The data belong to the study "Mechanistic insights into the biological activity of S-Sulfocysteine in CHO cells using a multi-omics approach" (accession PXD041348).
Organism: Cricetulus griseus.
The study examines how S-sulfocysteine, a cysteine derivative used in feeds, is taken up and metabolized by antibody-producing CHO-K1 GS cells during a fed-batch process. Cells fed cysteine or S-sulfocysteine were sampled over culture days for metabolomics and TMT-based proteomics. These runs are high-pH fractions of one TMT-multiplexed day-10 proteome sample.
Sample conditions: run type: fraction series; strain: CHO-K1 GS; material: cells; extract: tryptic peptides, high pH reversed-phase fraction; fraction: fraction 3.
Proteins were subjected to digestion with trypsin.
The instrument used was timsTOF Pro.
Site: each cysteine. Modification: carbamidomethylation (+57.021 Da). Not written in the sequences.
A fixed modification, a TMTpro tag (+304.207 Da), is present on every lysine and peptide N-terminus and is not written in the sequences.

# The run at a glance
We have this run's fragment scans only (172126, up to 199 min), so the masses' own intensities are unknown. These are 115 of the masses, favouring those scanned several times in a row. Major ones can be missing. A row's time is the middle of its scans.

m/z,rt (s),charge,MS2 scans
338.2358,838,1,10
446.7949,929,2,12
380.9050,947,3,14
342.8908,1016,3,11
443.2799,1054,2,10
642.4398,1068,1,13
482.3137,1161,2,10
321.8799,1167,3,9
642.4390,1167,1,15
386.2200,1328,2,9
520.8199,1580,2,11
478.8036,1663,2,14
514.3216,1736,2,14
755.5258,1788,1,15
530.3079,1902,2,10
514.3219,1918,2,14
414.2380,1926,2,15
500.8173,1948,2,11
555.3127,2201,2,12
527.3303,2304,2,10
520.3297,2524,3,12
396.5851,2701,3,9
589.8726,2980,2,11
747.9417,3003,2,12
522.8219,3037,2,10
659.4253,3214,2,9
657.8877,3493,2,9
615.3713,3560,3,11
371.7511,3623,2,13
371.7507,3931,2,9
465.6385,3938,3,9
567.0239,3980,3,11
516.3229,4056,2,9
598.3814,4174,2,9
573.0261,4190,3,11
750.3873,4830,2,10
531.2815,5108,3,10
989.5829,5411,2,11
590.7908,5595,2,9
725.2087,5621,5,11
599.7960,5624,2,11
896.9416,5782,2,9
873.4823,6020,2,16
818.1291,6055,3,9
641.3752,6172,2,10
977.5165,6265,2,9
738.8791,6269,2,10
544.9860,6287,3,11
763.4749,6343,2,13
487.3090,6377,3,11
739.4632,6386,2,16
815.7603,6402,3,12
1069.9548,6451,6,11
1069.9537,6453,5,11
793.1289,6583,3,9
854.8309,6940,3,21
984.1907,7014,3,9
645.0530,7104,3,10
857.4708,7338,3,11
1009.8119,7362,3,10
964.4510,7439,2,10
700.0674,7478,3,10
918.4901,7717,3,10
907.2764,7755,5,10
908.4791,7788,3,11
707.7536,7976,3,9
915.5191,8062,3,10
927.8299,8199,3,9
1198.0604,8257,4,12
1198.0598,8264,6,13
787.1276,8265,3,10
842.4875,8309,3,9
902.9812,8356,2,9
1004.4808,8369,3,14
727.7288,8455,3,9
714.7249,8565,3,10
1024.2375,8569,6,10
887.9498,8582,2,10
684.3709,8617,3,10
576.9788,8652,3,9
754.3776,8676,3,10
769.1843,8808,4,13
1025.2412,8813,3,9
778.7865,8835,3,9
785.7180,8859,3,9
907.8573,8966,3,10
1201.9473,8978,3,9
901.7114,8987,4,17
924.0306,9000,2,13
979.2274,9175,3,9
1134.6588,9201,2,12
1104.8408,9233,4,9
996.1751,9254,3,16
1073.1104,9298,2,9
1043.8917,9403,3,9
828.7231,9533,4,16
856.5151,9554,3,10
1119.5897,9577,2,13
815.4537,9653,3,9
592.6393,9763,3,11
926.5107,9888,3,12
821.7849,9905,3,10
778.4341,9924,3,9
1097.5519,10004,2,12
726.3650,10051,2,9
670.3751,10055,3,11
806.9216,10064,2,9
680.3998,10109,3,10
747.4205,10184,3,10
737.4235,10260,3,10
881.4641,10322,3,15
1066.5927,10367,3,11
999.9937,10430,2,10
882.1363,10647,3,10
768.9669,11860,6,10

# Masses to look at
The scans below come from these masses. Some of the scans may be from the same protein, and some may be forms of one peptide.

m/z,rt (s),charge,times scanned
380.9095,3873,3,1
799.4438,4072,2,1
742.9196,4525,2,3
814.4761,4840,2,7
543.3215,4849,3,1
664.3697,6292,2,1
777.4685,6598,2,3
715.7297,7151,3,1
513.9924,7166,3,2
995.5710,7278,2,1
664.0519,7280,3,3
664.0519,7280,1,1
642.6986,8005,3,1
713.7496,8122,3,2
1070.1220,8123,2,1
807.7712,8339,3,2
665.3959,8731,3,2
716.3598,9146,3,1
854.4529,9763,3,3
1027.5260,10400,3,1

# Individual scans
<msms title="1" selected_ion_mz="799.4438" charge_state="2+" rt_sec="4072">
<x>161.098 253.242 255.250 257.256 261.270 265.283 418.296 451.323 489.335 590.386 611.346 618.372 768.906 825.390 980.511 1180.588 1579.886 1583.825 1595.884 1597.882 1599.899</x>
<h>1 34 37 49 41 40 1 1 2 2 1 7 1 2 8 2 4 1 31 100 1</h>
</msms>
Annotated peaks: 611.346 y_2 +CK, 980.511 y_6, 1180.588 y_8 +AE, 418.296 b_1 +L, 489.335 b_2 +A, 618.372 b_3 +E, 590.386 a_3, 1597.882 parent
Candidate sequences:
  LAEPGQSCK, fairly confident

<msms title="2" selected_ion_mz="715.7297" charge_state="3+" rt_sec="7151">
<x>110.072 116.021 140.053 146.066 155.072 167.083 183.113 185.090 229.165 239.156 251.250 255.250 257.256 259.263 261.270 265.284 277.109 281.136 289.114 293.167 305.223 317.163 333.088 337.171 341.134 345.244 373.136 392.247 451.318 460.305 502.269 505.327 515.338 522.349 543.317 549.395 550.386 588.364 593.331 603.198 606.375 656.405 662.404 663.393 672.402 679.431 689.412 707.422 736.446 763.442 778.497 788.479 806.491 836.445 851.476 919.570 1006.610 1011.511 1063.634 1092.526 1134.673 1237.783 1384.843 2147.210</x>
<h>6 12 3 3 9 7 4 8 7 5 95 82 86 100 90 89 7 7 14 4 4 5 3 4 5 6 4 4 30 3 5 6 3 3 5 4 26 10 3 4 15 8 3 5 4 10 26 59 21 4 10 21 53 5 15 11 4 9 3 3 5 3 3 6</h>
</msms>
Annotated peaks: 451.318 y_1 +K, 550.386 y_2 +V, 679.431 y_3 +E, 736.446 y_4 +G, 851.476 y_5 +D, 1011.511 y_6 +C, 392.247 b_1 +S, 505.327 b_2 +L, 606.375 b_3 +T, 707.422 b_4 +T, 806.491 b_5 +V, 919.570 b_6 +L, 1006.610 b_7 +S, 1063.634 b_8 +G, 1134.673 b_9 +A, 662.404 y_3-NH3, 588.364 b_3-H2O, 689.412 b_4-H2O, 788.479 b_5-H2O, 778.497 a_5
Candidate sequences:
  SLTTVLSGACDGEVK, confident

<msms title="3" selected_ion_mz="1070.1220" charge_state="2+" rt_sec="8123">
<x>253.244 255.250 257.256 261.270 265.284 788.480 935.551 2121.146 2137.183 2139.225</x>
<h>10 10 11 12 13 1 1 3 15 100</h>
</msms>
Annotated peaks: 788.480 b_4, 935.551 b_5 +F, 2139.225 parent
Candidate sequences:
  ILEQFPGGSVDLQK, tentative

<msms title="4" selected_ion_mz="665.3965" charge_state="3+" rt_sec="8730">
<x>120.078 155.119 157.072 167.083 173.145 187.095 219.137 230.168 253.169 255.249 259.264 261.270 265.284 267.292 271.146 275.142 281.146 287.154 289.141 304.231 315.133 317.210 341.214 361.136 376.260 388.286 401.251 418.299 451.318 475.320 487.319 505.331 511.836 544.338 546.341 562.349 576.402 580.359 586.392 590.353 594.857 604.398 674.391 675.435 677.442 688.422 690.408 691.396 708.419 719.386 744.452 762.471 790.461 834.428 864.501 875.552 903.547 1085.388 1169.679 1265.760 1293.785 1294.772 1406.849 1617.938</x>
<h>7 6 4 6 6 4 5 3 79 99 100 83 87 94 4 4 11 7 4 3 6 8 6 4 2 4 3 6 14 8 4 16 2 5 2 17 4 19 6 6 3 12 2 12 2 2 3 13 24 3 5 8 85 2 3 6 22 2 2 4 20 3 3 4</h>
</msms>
Annotated peaks: 451.318 y_1 +K, 580.359 y_2 +E, 708.419 y_3 +Q, 864.501 y_5 +GV, 418.299 b_1 +I, 505.331 b_2 +S, 604.398 b_3 +V, 675.435 b_4 +A, 790.461 b_5 +D, 903.547 b_6 +I, 562.349 y_2-H2O, 690.408 y_3-H2O, 691.396 y_3-NH3, 487.319 b_2-H2O, 586.392 b_3-H2O, 1169.679 b_9-H2O, 576.402 a_3, 762.471 a_5, 875.552 a_6
Candidate sequences:
  ISVADIINGVQEK, confident

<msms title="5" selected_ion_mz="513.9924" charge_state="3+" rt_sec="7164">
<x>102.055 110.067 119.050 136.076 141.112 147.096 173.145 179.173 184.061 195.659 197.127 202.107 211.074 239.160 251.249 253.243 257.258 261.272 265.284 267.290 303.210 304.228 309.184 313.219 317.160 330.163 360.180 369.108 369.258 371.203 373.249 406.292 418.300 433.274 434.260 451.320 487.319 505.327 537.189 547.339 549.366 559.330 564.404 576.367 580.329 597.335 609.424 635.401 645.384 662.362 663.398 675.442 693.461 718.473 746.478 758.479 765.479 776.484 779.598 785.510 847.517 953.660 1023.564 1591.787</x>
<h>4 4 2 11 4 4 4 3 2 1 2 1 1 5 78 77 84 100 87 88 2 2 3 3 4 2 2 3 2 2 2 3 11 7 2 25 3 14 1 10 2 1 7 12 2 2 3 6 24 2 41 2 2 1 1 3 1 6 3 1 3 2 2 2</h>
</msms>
Annotated peaks: 451.320 y_1 +K, 564.404 y_2 +L, 418.300 b_1 +I, 505.327 b_2 +S, 576.367 b_3 +A, 663.398 b_4 +S, 776.484 b_5 +L, 847.517 b_6 +A, 675.442 y_3-H2O, 746.478 y_4-H2O, 487.319 b_2-H2O, 645.384 b_4-H2O, 758.479 b_5-H2O, 635.401 a_4, 102.055 immonium E
Candidate sequences:
  ISASLAELK, confident

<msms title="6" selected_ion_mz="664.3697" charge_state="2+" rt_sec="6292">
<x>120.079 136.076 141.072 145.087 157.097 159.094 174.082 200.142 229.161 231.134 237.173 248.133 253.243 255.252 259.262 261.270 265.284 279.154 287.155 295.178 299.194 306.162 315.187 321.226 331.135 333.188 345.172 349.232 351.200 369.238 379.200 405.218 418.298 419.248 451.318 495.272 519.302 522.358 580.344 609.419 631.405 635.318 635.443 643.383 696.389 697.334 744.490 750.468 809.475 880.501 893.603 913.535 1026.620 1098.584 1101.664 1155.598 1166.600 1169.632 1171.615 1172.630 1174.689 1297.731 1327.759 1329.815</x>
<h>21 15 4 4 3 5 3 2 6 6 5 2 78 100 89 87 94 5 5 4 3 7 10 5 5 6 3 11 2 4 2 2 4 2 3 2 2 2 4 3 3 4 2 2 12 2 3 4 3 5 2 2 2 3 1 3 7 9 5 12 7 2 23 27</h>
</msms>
Annotated peaks: 306.162 y_2 +MR, 697.334 y_5 +LYD, 631.405 b_3 +NIV, 744.490 b_4 +L, 136.076 immonium Y
Candidate sequences:
  NIVLYDMR, fairly confident

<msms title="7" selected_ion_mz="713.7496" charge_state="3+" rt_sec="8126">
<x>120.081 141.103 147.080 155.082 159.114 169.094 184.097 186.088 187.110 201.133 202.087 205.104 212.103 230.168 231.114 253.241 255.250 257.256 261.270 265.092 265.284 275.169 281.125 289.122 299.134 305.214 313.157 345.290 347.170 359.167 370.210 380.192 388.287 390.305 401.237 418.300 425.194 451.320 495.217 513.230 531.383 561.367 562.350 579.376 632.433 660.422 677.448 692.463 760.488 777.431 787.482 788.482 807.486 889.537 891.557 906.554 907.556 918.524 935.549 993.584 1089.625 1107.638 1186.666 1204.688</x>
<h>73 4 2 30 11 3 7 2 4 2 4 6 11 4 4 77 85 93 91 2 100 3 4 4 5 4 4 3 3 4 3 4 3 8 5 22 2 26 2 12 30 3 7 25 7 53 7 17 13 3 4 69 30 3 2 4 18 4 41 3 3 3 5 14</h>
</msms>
Annotated peaks: 451.320 y_1 +K, 579.376 y_2 +Q, 692.463 y_3 +L, 807.486 y_4 +D, 906.554 y_5 +V, 993.584 y_6 +S, 1107.638 y_8 +GG, 1204.688 y_9 +P, 418.300 b_1 +I, 531.383 b_2 +L, 660.422 b_3 +E, 788.482 b_4 +Q, 935.549 b_5 +F, 1089.625 b_7 +PG, 561.367 y_2-H2O, 562.350 y_2-NH3, 889.537 y_5-NH3, 1186.666 y_9-H2O, 918.524 b_5-NH3, 390.305 a_1, 632.433 a_3, 760.488 a_4, 907.556 a_5, 155.082 int(PG), 212.103 int(PGG), 299.134 int(PGGS), 513.230 int(PGGSVD), 120.081 immonium F, 305.214 intact tag
Candidate sequences:
  ILEQFPGGSVDLQK, confident

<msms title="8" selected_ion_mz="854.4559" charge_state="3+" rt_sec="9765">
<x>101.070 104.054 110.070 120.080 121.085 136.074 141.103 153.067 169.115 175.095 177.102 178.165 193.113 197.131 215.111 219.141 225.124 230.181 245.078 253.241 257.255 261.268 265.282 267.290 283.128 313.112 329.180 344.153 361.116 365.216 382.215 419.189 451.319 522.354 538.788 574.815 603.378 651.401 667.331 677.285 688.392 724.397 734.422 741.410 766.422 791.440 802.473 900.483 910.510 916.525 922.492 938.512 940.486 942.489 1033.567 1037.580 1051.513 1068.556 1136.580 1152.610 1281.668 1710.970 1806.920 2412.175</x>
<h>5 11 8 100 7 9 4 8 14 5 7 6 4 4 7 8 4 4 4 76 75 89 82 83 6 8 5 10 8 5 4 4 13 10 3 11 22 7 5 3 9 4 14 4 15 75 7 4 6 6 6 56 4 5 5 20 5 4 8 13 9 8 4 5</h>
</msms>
Annotated peaks: 451.319 y_1 +K, 522.354 y_2 +A, 651.401 y_3 +E, 766.422 y_4 +D, 940.486 y_6 +SS, 1068.556 y_7 +Q, 603.378 b_3 +ALN, 734.422 b_4 +M, 791.440 b_5 +G, 938.512 b_6 +F, 1037.580 b_7 +V, 1152.610 b_8 +D, 1281.668 b_9 +E, 922.492 y_6-H2O, 1051.513 y_7-NH3, 910.510 a_6, 329.180 int(LQS), 101.070 immonium Q, 104.054 immonium M, 120.080 immonium F, 121.085 immonium F 13C
Candidate sequences:
  ALNMGFVDEVLQSSDEAK, confident

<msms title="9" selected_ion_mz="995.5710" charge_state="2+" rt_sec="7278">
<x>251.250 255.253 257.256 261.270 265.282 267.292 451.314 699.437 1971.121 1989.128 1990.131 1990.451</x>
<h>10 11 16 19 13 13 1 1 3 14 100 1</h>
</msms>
Annotated peaks: 451.314 y_1 +K, 699.437 y_3 +TF, 1990.131 parent
Candidate sequences:
  LQETLATTETFK, tentative

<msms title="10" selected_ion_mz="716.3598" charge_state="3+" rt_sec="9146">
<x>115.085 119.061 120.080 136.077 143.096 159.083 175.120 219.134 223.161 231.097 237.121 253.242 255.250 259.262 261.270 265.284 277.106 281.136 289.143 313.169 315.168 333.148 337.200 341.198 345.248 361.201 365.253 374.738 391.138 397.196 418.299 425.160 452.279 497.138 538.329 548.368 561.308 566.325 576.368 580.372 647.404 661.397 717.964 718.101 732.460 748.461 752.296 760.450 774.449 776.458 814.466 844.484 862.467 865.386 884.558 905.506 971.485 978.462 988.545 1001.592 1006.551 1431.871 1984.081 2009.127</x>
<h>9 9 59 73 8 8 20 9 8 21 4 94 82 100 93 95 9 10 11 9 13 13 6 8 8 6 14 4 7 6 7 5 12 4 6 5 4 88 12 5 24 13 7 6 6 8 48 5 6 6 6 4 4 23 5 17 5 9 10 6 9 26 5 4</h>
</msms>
Annotated peaks: 175.120 y_1 +R, 752.296 y_7, 865.386 y_8 +L, 978.462 y_9 +L, 452.279 b_1 +F, 566.325 b_2 +N, 776.458 b_4 +PI, 905.506 b_5 +E, 1006.551 b_6 +T, 988.545 b_6-H2O, 538.329 a_2, 748.461 a_4, 120.080 immonium F, 136.077 immonium Y
Candidate sequences:
  FNPIETYLLGSCASDR, confident

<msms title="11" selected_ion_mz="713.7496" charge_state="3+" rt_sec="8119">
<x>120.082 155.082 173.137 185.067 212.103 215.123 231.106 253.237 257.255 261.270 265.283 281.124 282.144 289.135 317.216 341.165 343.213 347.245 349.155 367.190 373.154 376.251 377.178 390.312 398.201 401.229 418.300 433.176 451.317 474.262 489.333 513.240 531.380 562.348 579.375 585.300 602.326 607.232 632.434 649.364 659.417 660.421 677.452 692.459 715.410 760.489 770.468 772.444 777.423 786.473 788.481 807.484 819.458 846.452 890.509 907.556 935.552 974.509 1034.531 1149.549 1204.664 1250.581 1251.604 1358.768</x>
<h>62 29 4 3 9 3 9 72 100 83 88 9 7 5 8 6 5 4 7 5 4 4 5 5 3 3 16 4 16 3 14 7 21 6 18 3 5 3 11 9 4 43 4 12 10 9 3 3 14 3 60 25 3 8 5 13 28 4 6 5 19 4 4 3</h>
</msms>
Same precursor as scan 7 and at about the same time. Recurring here: scan 7's b_2, b_3, b_4, b_5, y_1, y_2, y_3 and y_4.
Annotated peaks: 451.317 y_1 +K, 579.375 y_2 +Q, 692.459 y_3 +L, 807.484 y_4 +D, 418.300 b_1 +I, 531.380 b_2 +L, 660.421 b_3 +E, 788.481 b_4 +Q, 935.552 b_5 +F, 562.348 y_2-NH3, 770.468 b_4-H2O, 760.489 a_4, 907.556 a_5, 212.103 int(PGG), 398.201 int(PGGSV), 120.082 immonium F
Candidate sequences:
  ILEQFPGGSVDLQK, confident
Likely co-fragmented peptide: ALCQITDSTMLQAVER/3 at m/z 714.04, with 474.262 y_4, 489.333 b_2, 602.326 y_5, 649.364 b_3, 715.410 y_6, 777.423 b_4, 890.509 b_5, 1034.531 y_9, 1149.549 y_10

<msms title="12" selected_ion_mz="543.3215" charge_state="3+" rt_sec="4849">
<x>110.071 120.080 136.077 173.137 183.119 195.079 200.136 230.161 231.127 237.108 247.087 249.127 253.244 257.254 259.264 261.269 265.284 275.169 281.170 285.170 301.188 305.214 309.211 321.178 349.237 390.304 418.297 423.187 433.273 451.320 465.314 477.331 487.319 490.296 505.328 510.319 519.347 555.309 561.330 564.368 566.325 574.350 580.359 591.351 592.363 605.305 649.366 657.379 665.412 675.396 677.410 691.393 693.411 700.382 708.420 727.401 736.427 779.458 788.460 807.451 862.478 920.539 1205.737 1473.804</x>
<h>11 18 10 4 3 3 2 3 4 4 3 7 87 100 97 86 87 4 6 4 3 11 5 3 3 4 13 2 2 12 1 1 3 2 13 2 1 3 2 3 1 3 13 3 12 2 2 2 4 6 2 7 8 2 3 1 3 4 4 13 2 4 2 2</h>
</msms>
Annotated peaks: 451.320 y_1 +K, 580.359 y_2 +E, 708.420 y_3 +Q, 418.297 b_1 +L, 505.328 b_2 +S, 592.363 b_3 +S, 693.411 b_4 +T, 807.451 b_5 +N, 920.539 b_6 +L, 691.393 y_3-NH3, 487.319 b_2-H2O, 574.350 b_3-H2O, 675.396 b_4-H2O, 390.304 a_1, 477.331 a_2, 564.368 a_3, 665.412 a_4, 779.458 a_5, 305.214 intact tag
Candidate sequences:
  LSSTNLQEK, confident

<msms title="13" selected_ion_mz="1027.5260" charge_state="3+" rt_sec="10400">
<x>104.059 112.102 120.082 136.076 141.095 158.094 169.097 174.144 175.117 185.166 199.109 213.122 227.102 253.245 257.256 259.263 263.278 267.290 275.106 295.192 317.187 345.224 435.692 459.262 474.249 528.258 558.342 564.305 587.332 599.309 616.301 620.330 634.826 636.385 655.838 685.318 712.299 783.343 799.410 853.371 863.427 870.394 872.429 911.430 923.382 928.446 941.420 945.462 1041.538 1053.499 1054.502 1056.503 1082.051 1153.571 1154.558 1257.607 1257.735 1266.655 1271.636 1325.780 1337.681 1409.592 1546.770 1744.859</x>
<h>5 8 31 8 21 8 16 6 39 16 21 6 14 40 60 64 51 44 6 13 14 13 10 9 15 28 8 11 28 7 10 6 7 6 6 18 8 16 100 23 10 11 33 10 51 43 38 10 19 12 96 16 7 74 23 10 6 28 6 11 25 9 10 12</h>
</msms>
Annotated peaks: 175.117 y_1 +R, 474.249 y_4 +PAM, 587.332 y_5 +L, 799.410 y_7 +PD, 928.446 y_8 +E, 1041.538 y_9 +L, 1257.607 y_11 +ES, 872.429 y_15^2, 712.299 b_3 +SCC, 783.343 b_4 +A, 870.394 b_5 +S, 941.420 b_6 +A, 1054.502 b_7 +L, 1153.571 b_8 +V, 1266.655 b_9 +L, 1337.681 b_10 +A, 158.094 y_1-NH3, 911.430 y_8-NH3, 863.427 y_15-H2O^2, 169.097 int(AP), 199.109 int(PE-CO), 227.102 int(PE), 120.082 immonium F
Candidate sequences:
  SCCASALVLAPEFLESLEPDLPAMR, fairly confident

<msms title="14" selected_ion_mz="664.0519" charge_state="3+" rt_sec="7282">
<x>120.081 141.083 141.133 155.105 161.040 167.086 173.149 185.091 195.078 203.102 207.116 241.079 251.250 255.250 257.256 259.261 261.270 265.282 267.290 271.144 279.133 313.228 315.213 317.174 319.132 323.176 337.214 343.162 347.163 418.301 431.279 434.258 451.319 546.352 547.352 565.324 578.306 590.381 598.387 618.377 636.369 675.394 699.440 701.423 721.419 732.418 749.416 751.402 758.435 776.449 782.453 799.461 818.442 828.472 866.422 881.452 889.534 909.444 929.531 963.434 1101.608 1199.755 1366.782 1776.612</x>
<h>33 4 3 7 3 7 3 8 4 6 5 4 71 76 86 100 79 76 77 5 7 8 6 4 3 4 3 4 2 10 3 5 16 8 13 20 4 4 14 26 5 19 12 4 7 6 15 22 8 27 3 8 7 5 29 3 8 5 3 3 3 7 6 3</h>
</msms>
Annotated peaks: 451.319 y_1 +K, 598.387 y_2 +F, 699.440 y_3 +T, 828.472 y_4 +E, 929.531 y_5 +T, 1101.608 y_7 +AT, 418.301 b_1 +L, 546.352 b_2 +Q, 675.394 b_3 +E, 776.449 b_4 +T, 889.534 b_5 +L, 758.435 b_4-H2O, 120.081 immonium F
Candidate sequences:
  LQETLATTETFK, confident

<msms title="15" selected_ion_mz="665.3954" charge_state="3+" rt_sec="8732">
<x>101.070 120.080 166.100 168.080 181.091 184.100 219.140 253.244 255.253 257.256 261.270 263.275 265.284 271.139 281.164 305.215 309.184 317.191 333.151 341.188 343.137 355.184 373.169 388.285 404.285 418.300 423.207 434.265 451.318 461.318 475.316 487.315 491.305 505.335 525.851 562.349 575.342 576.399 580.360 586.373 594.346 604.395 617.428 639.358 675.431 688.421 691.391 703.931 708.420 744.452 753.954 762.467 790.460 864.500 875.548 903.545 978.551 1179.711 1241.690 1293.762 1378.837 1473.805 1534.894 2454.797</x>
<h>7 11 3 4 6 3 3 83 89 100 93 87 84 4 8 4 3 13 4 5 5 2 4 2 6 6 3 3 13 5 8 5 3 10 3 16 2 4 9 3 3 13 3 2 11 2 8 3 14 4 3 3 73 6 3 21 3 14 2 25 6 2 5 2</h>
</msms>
Same precursor as scan 4 and at about the same time. The peaks in common include scan 4's b_3, b_4, b_5, b_6, y_1, y_2, y_3 and y_5.
Annotated peaks: 451.318 y_1 +K, 580.360 y_2 +E, 708.420 y_3 +Q, 864.500 y_5 +GV, 978.551 y_6 +N, 418.300 b_1 +I, 505.335 b_2 +S, 604.395 b_3 +V, 675.431 b_4 +A, 790.460 b_5 +D, 903.545 b_6 +I, 562.349 y_2-H2O, 691.391 y_3-NH3, 594.346 y_8-NH3^2, 487.315 b_2-H2O, 576.399 a_3, 762.467 a_5, 875.548 a_6, 271.139 int(NGV), 373.169 int(SVAD), 101.070 immonium Q, 305.215 intact tag
Candidate sequences:
  ISVADIINGVQEK, confident

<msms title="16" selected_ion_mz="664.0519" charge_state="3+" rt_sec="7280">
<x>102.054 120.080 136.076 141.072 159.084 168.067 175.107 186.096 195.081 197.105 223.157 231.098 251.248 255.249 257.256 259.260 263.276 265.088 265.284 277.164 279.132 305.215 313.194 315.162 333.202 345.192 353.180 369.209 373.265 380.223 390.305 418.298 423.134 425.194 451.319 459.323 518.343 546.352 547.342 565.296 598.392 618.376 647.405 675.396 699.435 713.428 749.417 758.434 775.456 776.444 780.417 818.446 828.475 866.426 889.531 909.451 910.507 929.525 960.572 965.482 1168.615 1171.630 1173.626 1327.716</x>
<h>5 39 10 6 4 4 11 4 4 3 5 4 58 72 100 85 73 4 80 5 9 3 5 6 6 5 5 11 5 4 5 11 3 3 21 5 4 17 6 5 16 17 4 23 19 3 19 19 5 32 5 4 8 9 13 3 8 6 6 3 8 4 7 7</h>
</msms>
The same precursor as scan 14 and at about the same time. Recurring here: that scan's b_3, b_4, b_5, y_1, y_2, y_3, y_4 and y_5.
Annotated peaks: 451.319 y_1 +K, 598.392 y_2 +F, 699.435 y_3 +T, 828.475 y_4 +E, 929.525 y_5 +T, 418.298 b_1 +L, 546.352 b_2 +Q, 675.396 b_3 +E, 776.444 b_4 +T, 889.531 b_5 +L, 960.572 b_6 +A, 758.434 b_4-H2O, 390.305 a_1, 647.405 a_3, 102.054 immonium E, 120.080 immonium F, 305.215 intact tag
Candidate sequences:
  LQETLATTETFK, confident

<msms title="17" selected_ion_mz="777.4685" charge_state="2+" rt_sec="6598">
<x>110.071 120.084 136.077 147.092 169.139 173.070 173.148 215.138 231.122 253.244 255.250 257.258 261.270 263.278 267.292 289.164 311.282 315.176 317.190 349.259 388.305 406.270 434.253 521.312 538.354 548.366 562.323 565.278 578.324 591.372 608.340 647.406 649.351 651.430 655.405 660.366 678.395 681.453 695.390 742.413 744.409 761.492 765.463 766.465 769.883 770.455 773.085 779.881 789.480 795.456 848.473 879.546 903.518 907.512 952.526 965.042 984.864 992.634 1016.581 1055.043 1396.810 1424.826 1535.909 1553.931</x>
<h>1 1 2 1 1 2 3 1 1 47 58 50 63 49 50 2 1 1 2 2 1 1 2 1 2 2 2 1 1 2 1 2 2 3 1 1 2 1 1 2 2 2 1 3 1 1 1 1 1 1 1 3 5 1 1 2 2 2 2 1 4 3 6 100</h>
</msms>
Annotated peaks: 538.354 y_2 +SK, 651.430 y_3 +L, 766.465 y_4 +D, 879.546 y_5 +L, 992.634 y_6 +I, 434.253 b_1 +E, 562.323 b_2 +Q, 903.518 b_5 +ILD, 1016.581 b_6 +L, 406.270 a_1, 647.406 a_3
Candidate sequences:
  EQILDLSK, fairly confident

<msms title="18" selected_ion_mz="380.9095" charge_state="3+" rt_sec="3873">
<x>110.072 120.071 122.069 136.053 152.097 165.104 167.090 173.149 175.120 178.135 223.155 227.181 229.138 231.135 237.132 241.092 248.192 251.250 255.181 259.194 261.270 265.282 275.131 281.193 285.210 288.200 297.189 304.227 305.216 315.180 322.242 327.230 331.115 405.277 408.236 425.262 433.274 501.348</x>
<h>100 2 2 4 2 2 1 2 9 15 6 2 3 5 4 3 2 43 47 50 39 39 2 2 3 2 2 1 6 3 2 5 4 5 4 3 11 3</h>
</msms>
Annotated peaks: 175.120 y_1 +R, 288.200 y_2 +L, 425.262 y_3 +H, 433.274 b_1 +Q, 408.236 y_3-NH3, 405.277 a_1, 110.072 immonium H, 305.216 intact tag
Candidate sequences:
  QLAVHLR, fairly confident

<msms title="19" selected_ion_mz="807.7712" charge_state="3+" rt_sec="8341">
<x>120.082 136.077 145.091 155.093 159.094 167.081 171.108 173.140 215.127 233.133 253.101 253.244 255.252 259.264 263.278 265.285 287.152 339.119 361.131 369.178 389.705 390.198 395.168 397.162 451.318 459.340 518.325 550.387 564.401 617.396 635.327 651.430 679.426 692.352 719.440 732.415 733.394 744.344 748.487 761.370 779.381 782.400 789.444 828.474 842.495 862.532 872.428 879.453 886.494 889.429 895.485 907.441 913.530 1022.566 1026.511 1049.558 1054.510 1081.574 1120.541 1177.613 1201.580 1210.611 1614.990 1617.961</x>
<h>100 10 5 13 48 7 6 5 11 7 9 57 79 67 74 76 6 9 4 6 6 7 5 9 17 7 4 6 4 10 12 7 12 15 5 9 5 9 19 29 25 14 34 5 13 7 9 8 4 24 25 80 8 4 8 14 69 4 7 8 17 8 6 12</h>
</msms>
Annotated peaks: 451.318 y_1 +K, 564.401 y_2 +L, 679.426 y_3 +D, 842.495 y_4 +Y, 913.530 y_5 +A, 635.327 y_15^3, 518.325 b_2 +NV, 617.396 b_3 +V, 732.415 b_4 +D, 789.444 b_5 +G, 886.494 b_6 +P, 1049.558 b_7 +Y, 1177.613 b_9 +AG, 136.077 immonium Y
Candidate sequences:
  NVVDGPYAGVMTAYDLK, fairly confident

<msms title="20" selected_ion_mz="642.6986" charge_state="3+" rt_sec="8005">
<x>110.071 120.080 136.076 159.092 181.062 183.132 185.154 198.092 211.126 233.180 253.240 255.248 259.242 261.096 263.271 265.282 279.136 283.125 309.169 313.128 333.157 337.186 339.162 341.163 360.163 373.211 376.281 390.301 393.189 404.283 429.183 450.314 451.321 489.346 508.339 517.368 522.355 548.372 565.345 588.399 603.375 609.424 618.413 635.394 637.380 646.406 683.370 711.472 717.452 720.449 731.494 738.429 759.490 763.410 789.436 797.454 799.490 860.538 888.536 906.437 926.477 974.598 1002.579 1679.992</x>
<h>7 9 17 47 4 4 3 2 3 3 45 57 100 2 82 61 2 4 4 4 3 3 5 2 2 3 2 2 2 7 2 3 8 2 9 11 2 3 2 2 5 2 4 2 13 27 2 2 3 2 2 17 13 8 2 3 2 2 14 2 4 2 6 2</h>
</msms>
Annotated peaks: 451.321 y_1 +K, 508.339 y_2 +G, 637.380 y_3 +E, 738.429 y_4 +T, 404.283 b_1 +V, 517.368 b_2 +I, 646.406 b_3 +E, 759.490 b_4 +L, 888.536 b_5 +E, 1002.579 b_6 +N, 376.281 a_1, 618.413 a_3, 731.494 a_4, 860.538 a_5, 159.092 immonium W
Candidate sequences:
  VIELENWTEGK, confident

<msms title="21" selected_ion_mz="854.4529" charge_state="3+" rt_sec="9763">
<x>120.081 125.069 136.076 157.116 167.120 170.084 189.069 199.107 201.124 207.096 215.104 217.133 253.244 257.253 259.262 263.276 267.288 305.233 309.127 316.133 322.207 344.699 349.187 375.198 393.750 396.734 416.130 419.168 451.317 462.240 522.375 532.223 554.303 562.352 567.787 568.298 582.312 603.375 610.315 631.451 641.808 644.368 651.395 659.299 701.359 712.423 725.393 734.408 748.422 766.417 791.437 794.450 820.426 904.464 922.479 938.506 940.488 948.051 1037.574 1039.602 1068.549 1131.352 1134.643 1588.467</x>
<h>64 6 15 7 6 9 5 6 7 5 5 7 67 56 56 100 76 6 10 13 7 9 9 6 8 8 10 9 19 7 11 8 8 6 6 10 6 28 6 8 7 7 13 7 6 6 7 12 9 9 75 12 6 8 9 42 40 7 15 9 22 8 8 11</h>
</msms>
The same precursor as scan 8 and at about the same time. The peaks in common include that scan's b_5, b_6, b_7, y_1, y_3, y_4, y_6 and y_7.
Annotated peaks: 451.317 y_1 +K, 651.395 y_3 +EA, 766.417 y_4 +D, 940.488 y_6 +SS, 1068.549 y_7 +Q, 603.375 b_3 +ALN, 734.408 b_4 +M, 791.437 b_5 +G, 938.506 b_6 +F, 1037.574 b_7 +V, 748.422 y_4-H2O, 375.198 y_4-NH3^2, 922.479 y_6-H2O, 462.240 y_6-NH3^2, 582.312 y_8-H2O^2, 120.081 immonium F
Candidate sequences:
  ALNMGFVDEVLQSSDEAK, confident

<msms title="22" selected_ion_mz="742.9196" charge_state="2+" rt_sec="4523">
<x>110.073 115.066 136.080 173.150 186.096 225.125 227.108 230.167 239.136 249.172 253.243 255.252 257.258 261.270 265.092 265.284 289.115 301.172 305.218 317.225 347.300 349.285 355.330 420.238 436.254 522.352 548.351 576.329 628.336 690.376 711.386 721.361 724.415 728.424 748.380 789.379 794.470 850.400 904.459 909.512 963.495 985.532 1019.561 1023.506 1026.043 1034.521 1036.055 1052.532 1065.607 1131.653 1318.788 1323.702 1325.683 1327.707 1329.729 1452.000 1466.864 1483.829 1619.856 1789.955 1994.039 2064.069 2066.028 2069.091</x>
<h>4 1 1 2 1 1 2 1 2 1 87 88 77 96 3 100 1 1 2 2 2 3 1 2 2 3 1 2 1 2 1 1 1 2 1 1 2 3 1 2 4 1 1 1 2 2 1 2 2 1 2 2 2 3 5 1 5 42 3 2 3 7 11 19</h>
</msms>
Annotated peaks: 522.352 y_2 +AK, 909.512 y_5 +NCL, 1065.607 y_7 +GV, 420.238 b_1 +D, 576.329 b_3 +GV, 690.376 b_4 +N, 850.400 b_5 +C, 963.495 b_6 +L, 1034.521 b_7 +A
Candidate sequences:
  DGVNCLAK, fairly confident

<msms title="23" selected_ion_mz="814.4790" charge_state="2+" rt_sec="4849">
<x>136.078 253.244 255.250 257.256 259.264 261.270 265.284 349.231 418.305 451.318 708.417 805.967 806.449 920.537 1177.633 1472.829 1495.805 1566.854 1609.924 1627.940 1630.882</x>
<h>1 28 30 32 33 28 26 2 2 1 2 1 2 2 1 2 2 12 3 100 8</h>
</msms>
Same neutral mass as scan 12, at another charge and at about the same time. The peaks in common include scan 12's b_6, y_1 and y_3.
Annotated peaks: 451.318 y_1 +K, 708.417 y_3 +QE, 920.537 b_6, 1177.633 b_8 +QE, 805.967 parent-NH3^2, 1627.940 parent
Candidate sequences:
  LSSTNLQEK, fairly confident

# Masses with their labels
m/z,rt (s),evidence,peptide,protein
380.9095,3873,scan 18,QLAVHLR,Noc2l
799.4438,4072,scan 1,LAEPGQSCK,MGAT5
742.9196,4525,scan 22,DGVNCLAK,Dcaf13
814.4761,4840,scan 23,LSSTNLQEK,Noc2l
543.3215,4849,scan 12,LSSTNLQEK,Noc2l
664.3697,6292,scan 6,NIVLYDMR,Dcaf13
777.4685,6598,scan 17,EQILDLSK,MGAT5
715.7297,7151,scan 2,SLTTVLSGACDGEVK,Dcaf13
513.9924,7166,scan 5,ISASLAELK,MGAT5
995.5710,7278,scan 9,LQETLATTETFK (uncertain),"Slc27a3, if the peptide is right"
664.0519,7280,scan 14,LQETLATTETFK,Slc27a3
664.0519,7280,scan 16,LQETLATTETFK,Slc27a3
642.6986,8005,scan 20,VIELENWTEGK,Echdc1
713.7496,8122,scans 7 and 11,ILEQFPGGSVDLQK,Echdc1
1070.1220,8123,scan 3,ILEQFPGGSVDLQK (uncertain),"Echdc1, if the peptide is right"
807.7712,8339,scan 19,NVVDGPYAGVMTAYDLK,MGAT5
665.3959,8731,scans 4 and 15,ISVADIINGVQEK,MGAT5
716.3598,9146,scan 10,FNPIETYLLGSCASDR,Dcaf13
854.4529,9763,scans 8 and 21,ALNMGFVDEVLQSSDEAK,Echdc1
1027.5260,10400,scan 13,SCCASALVLAPEFLESLEPDLPAMR,Slc27a3

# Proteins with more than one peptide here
- Scans 1, 4, 5, 15, 17 and 19: 5 peptides of Alpha-1,6-mannosylglycoprotein 6-beta-N-acetylglucosaminyltransferase A (MGAT5, P97259). These scans cover residues 48-55, 67-83, 131-143, 316-324 and 641-649 of its 740 residues.
- Scans 2, 6, 10 and 22: 4 peptides of DDB1- and CUL4-associated factor 13 (Dcaf13, A0A8C2MZ60). These scans cover residues 67-74, 78-92 and 204-227 of its 445 residues.
- Scans 7, 8, 11, 20 and 21: 3 peptides of Ethylmalonyl-CoA decarboxylase (Echdc1, A0A9J7JDF5). These scans cover residues 49-62, 93-103 and 226-243 of its 310 residues. Scan 3 may belong here too.
- Scans 12, 18 and 23: 2 peptides of NOC2 like nucleolar associated transcriptional repressor (Noc2l, G3IJ36). These scans cover residues 384-390 and 509-517 of its 748 residues.
- Scans 13, 14 and 16: 2 peptides of long-chain-fatty-acid--CoA ligase (Slc27a3, G3HC13). These scans cover residues 198-222 and 610-621 of its 669 residues. Scan 9 may belong here too.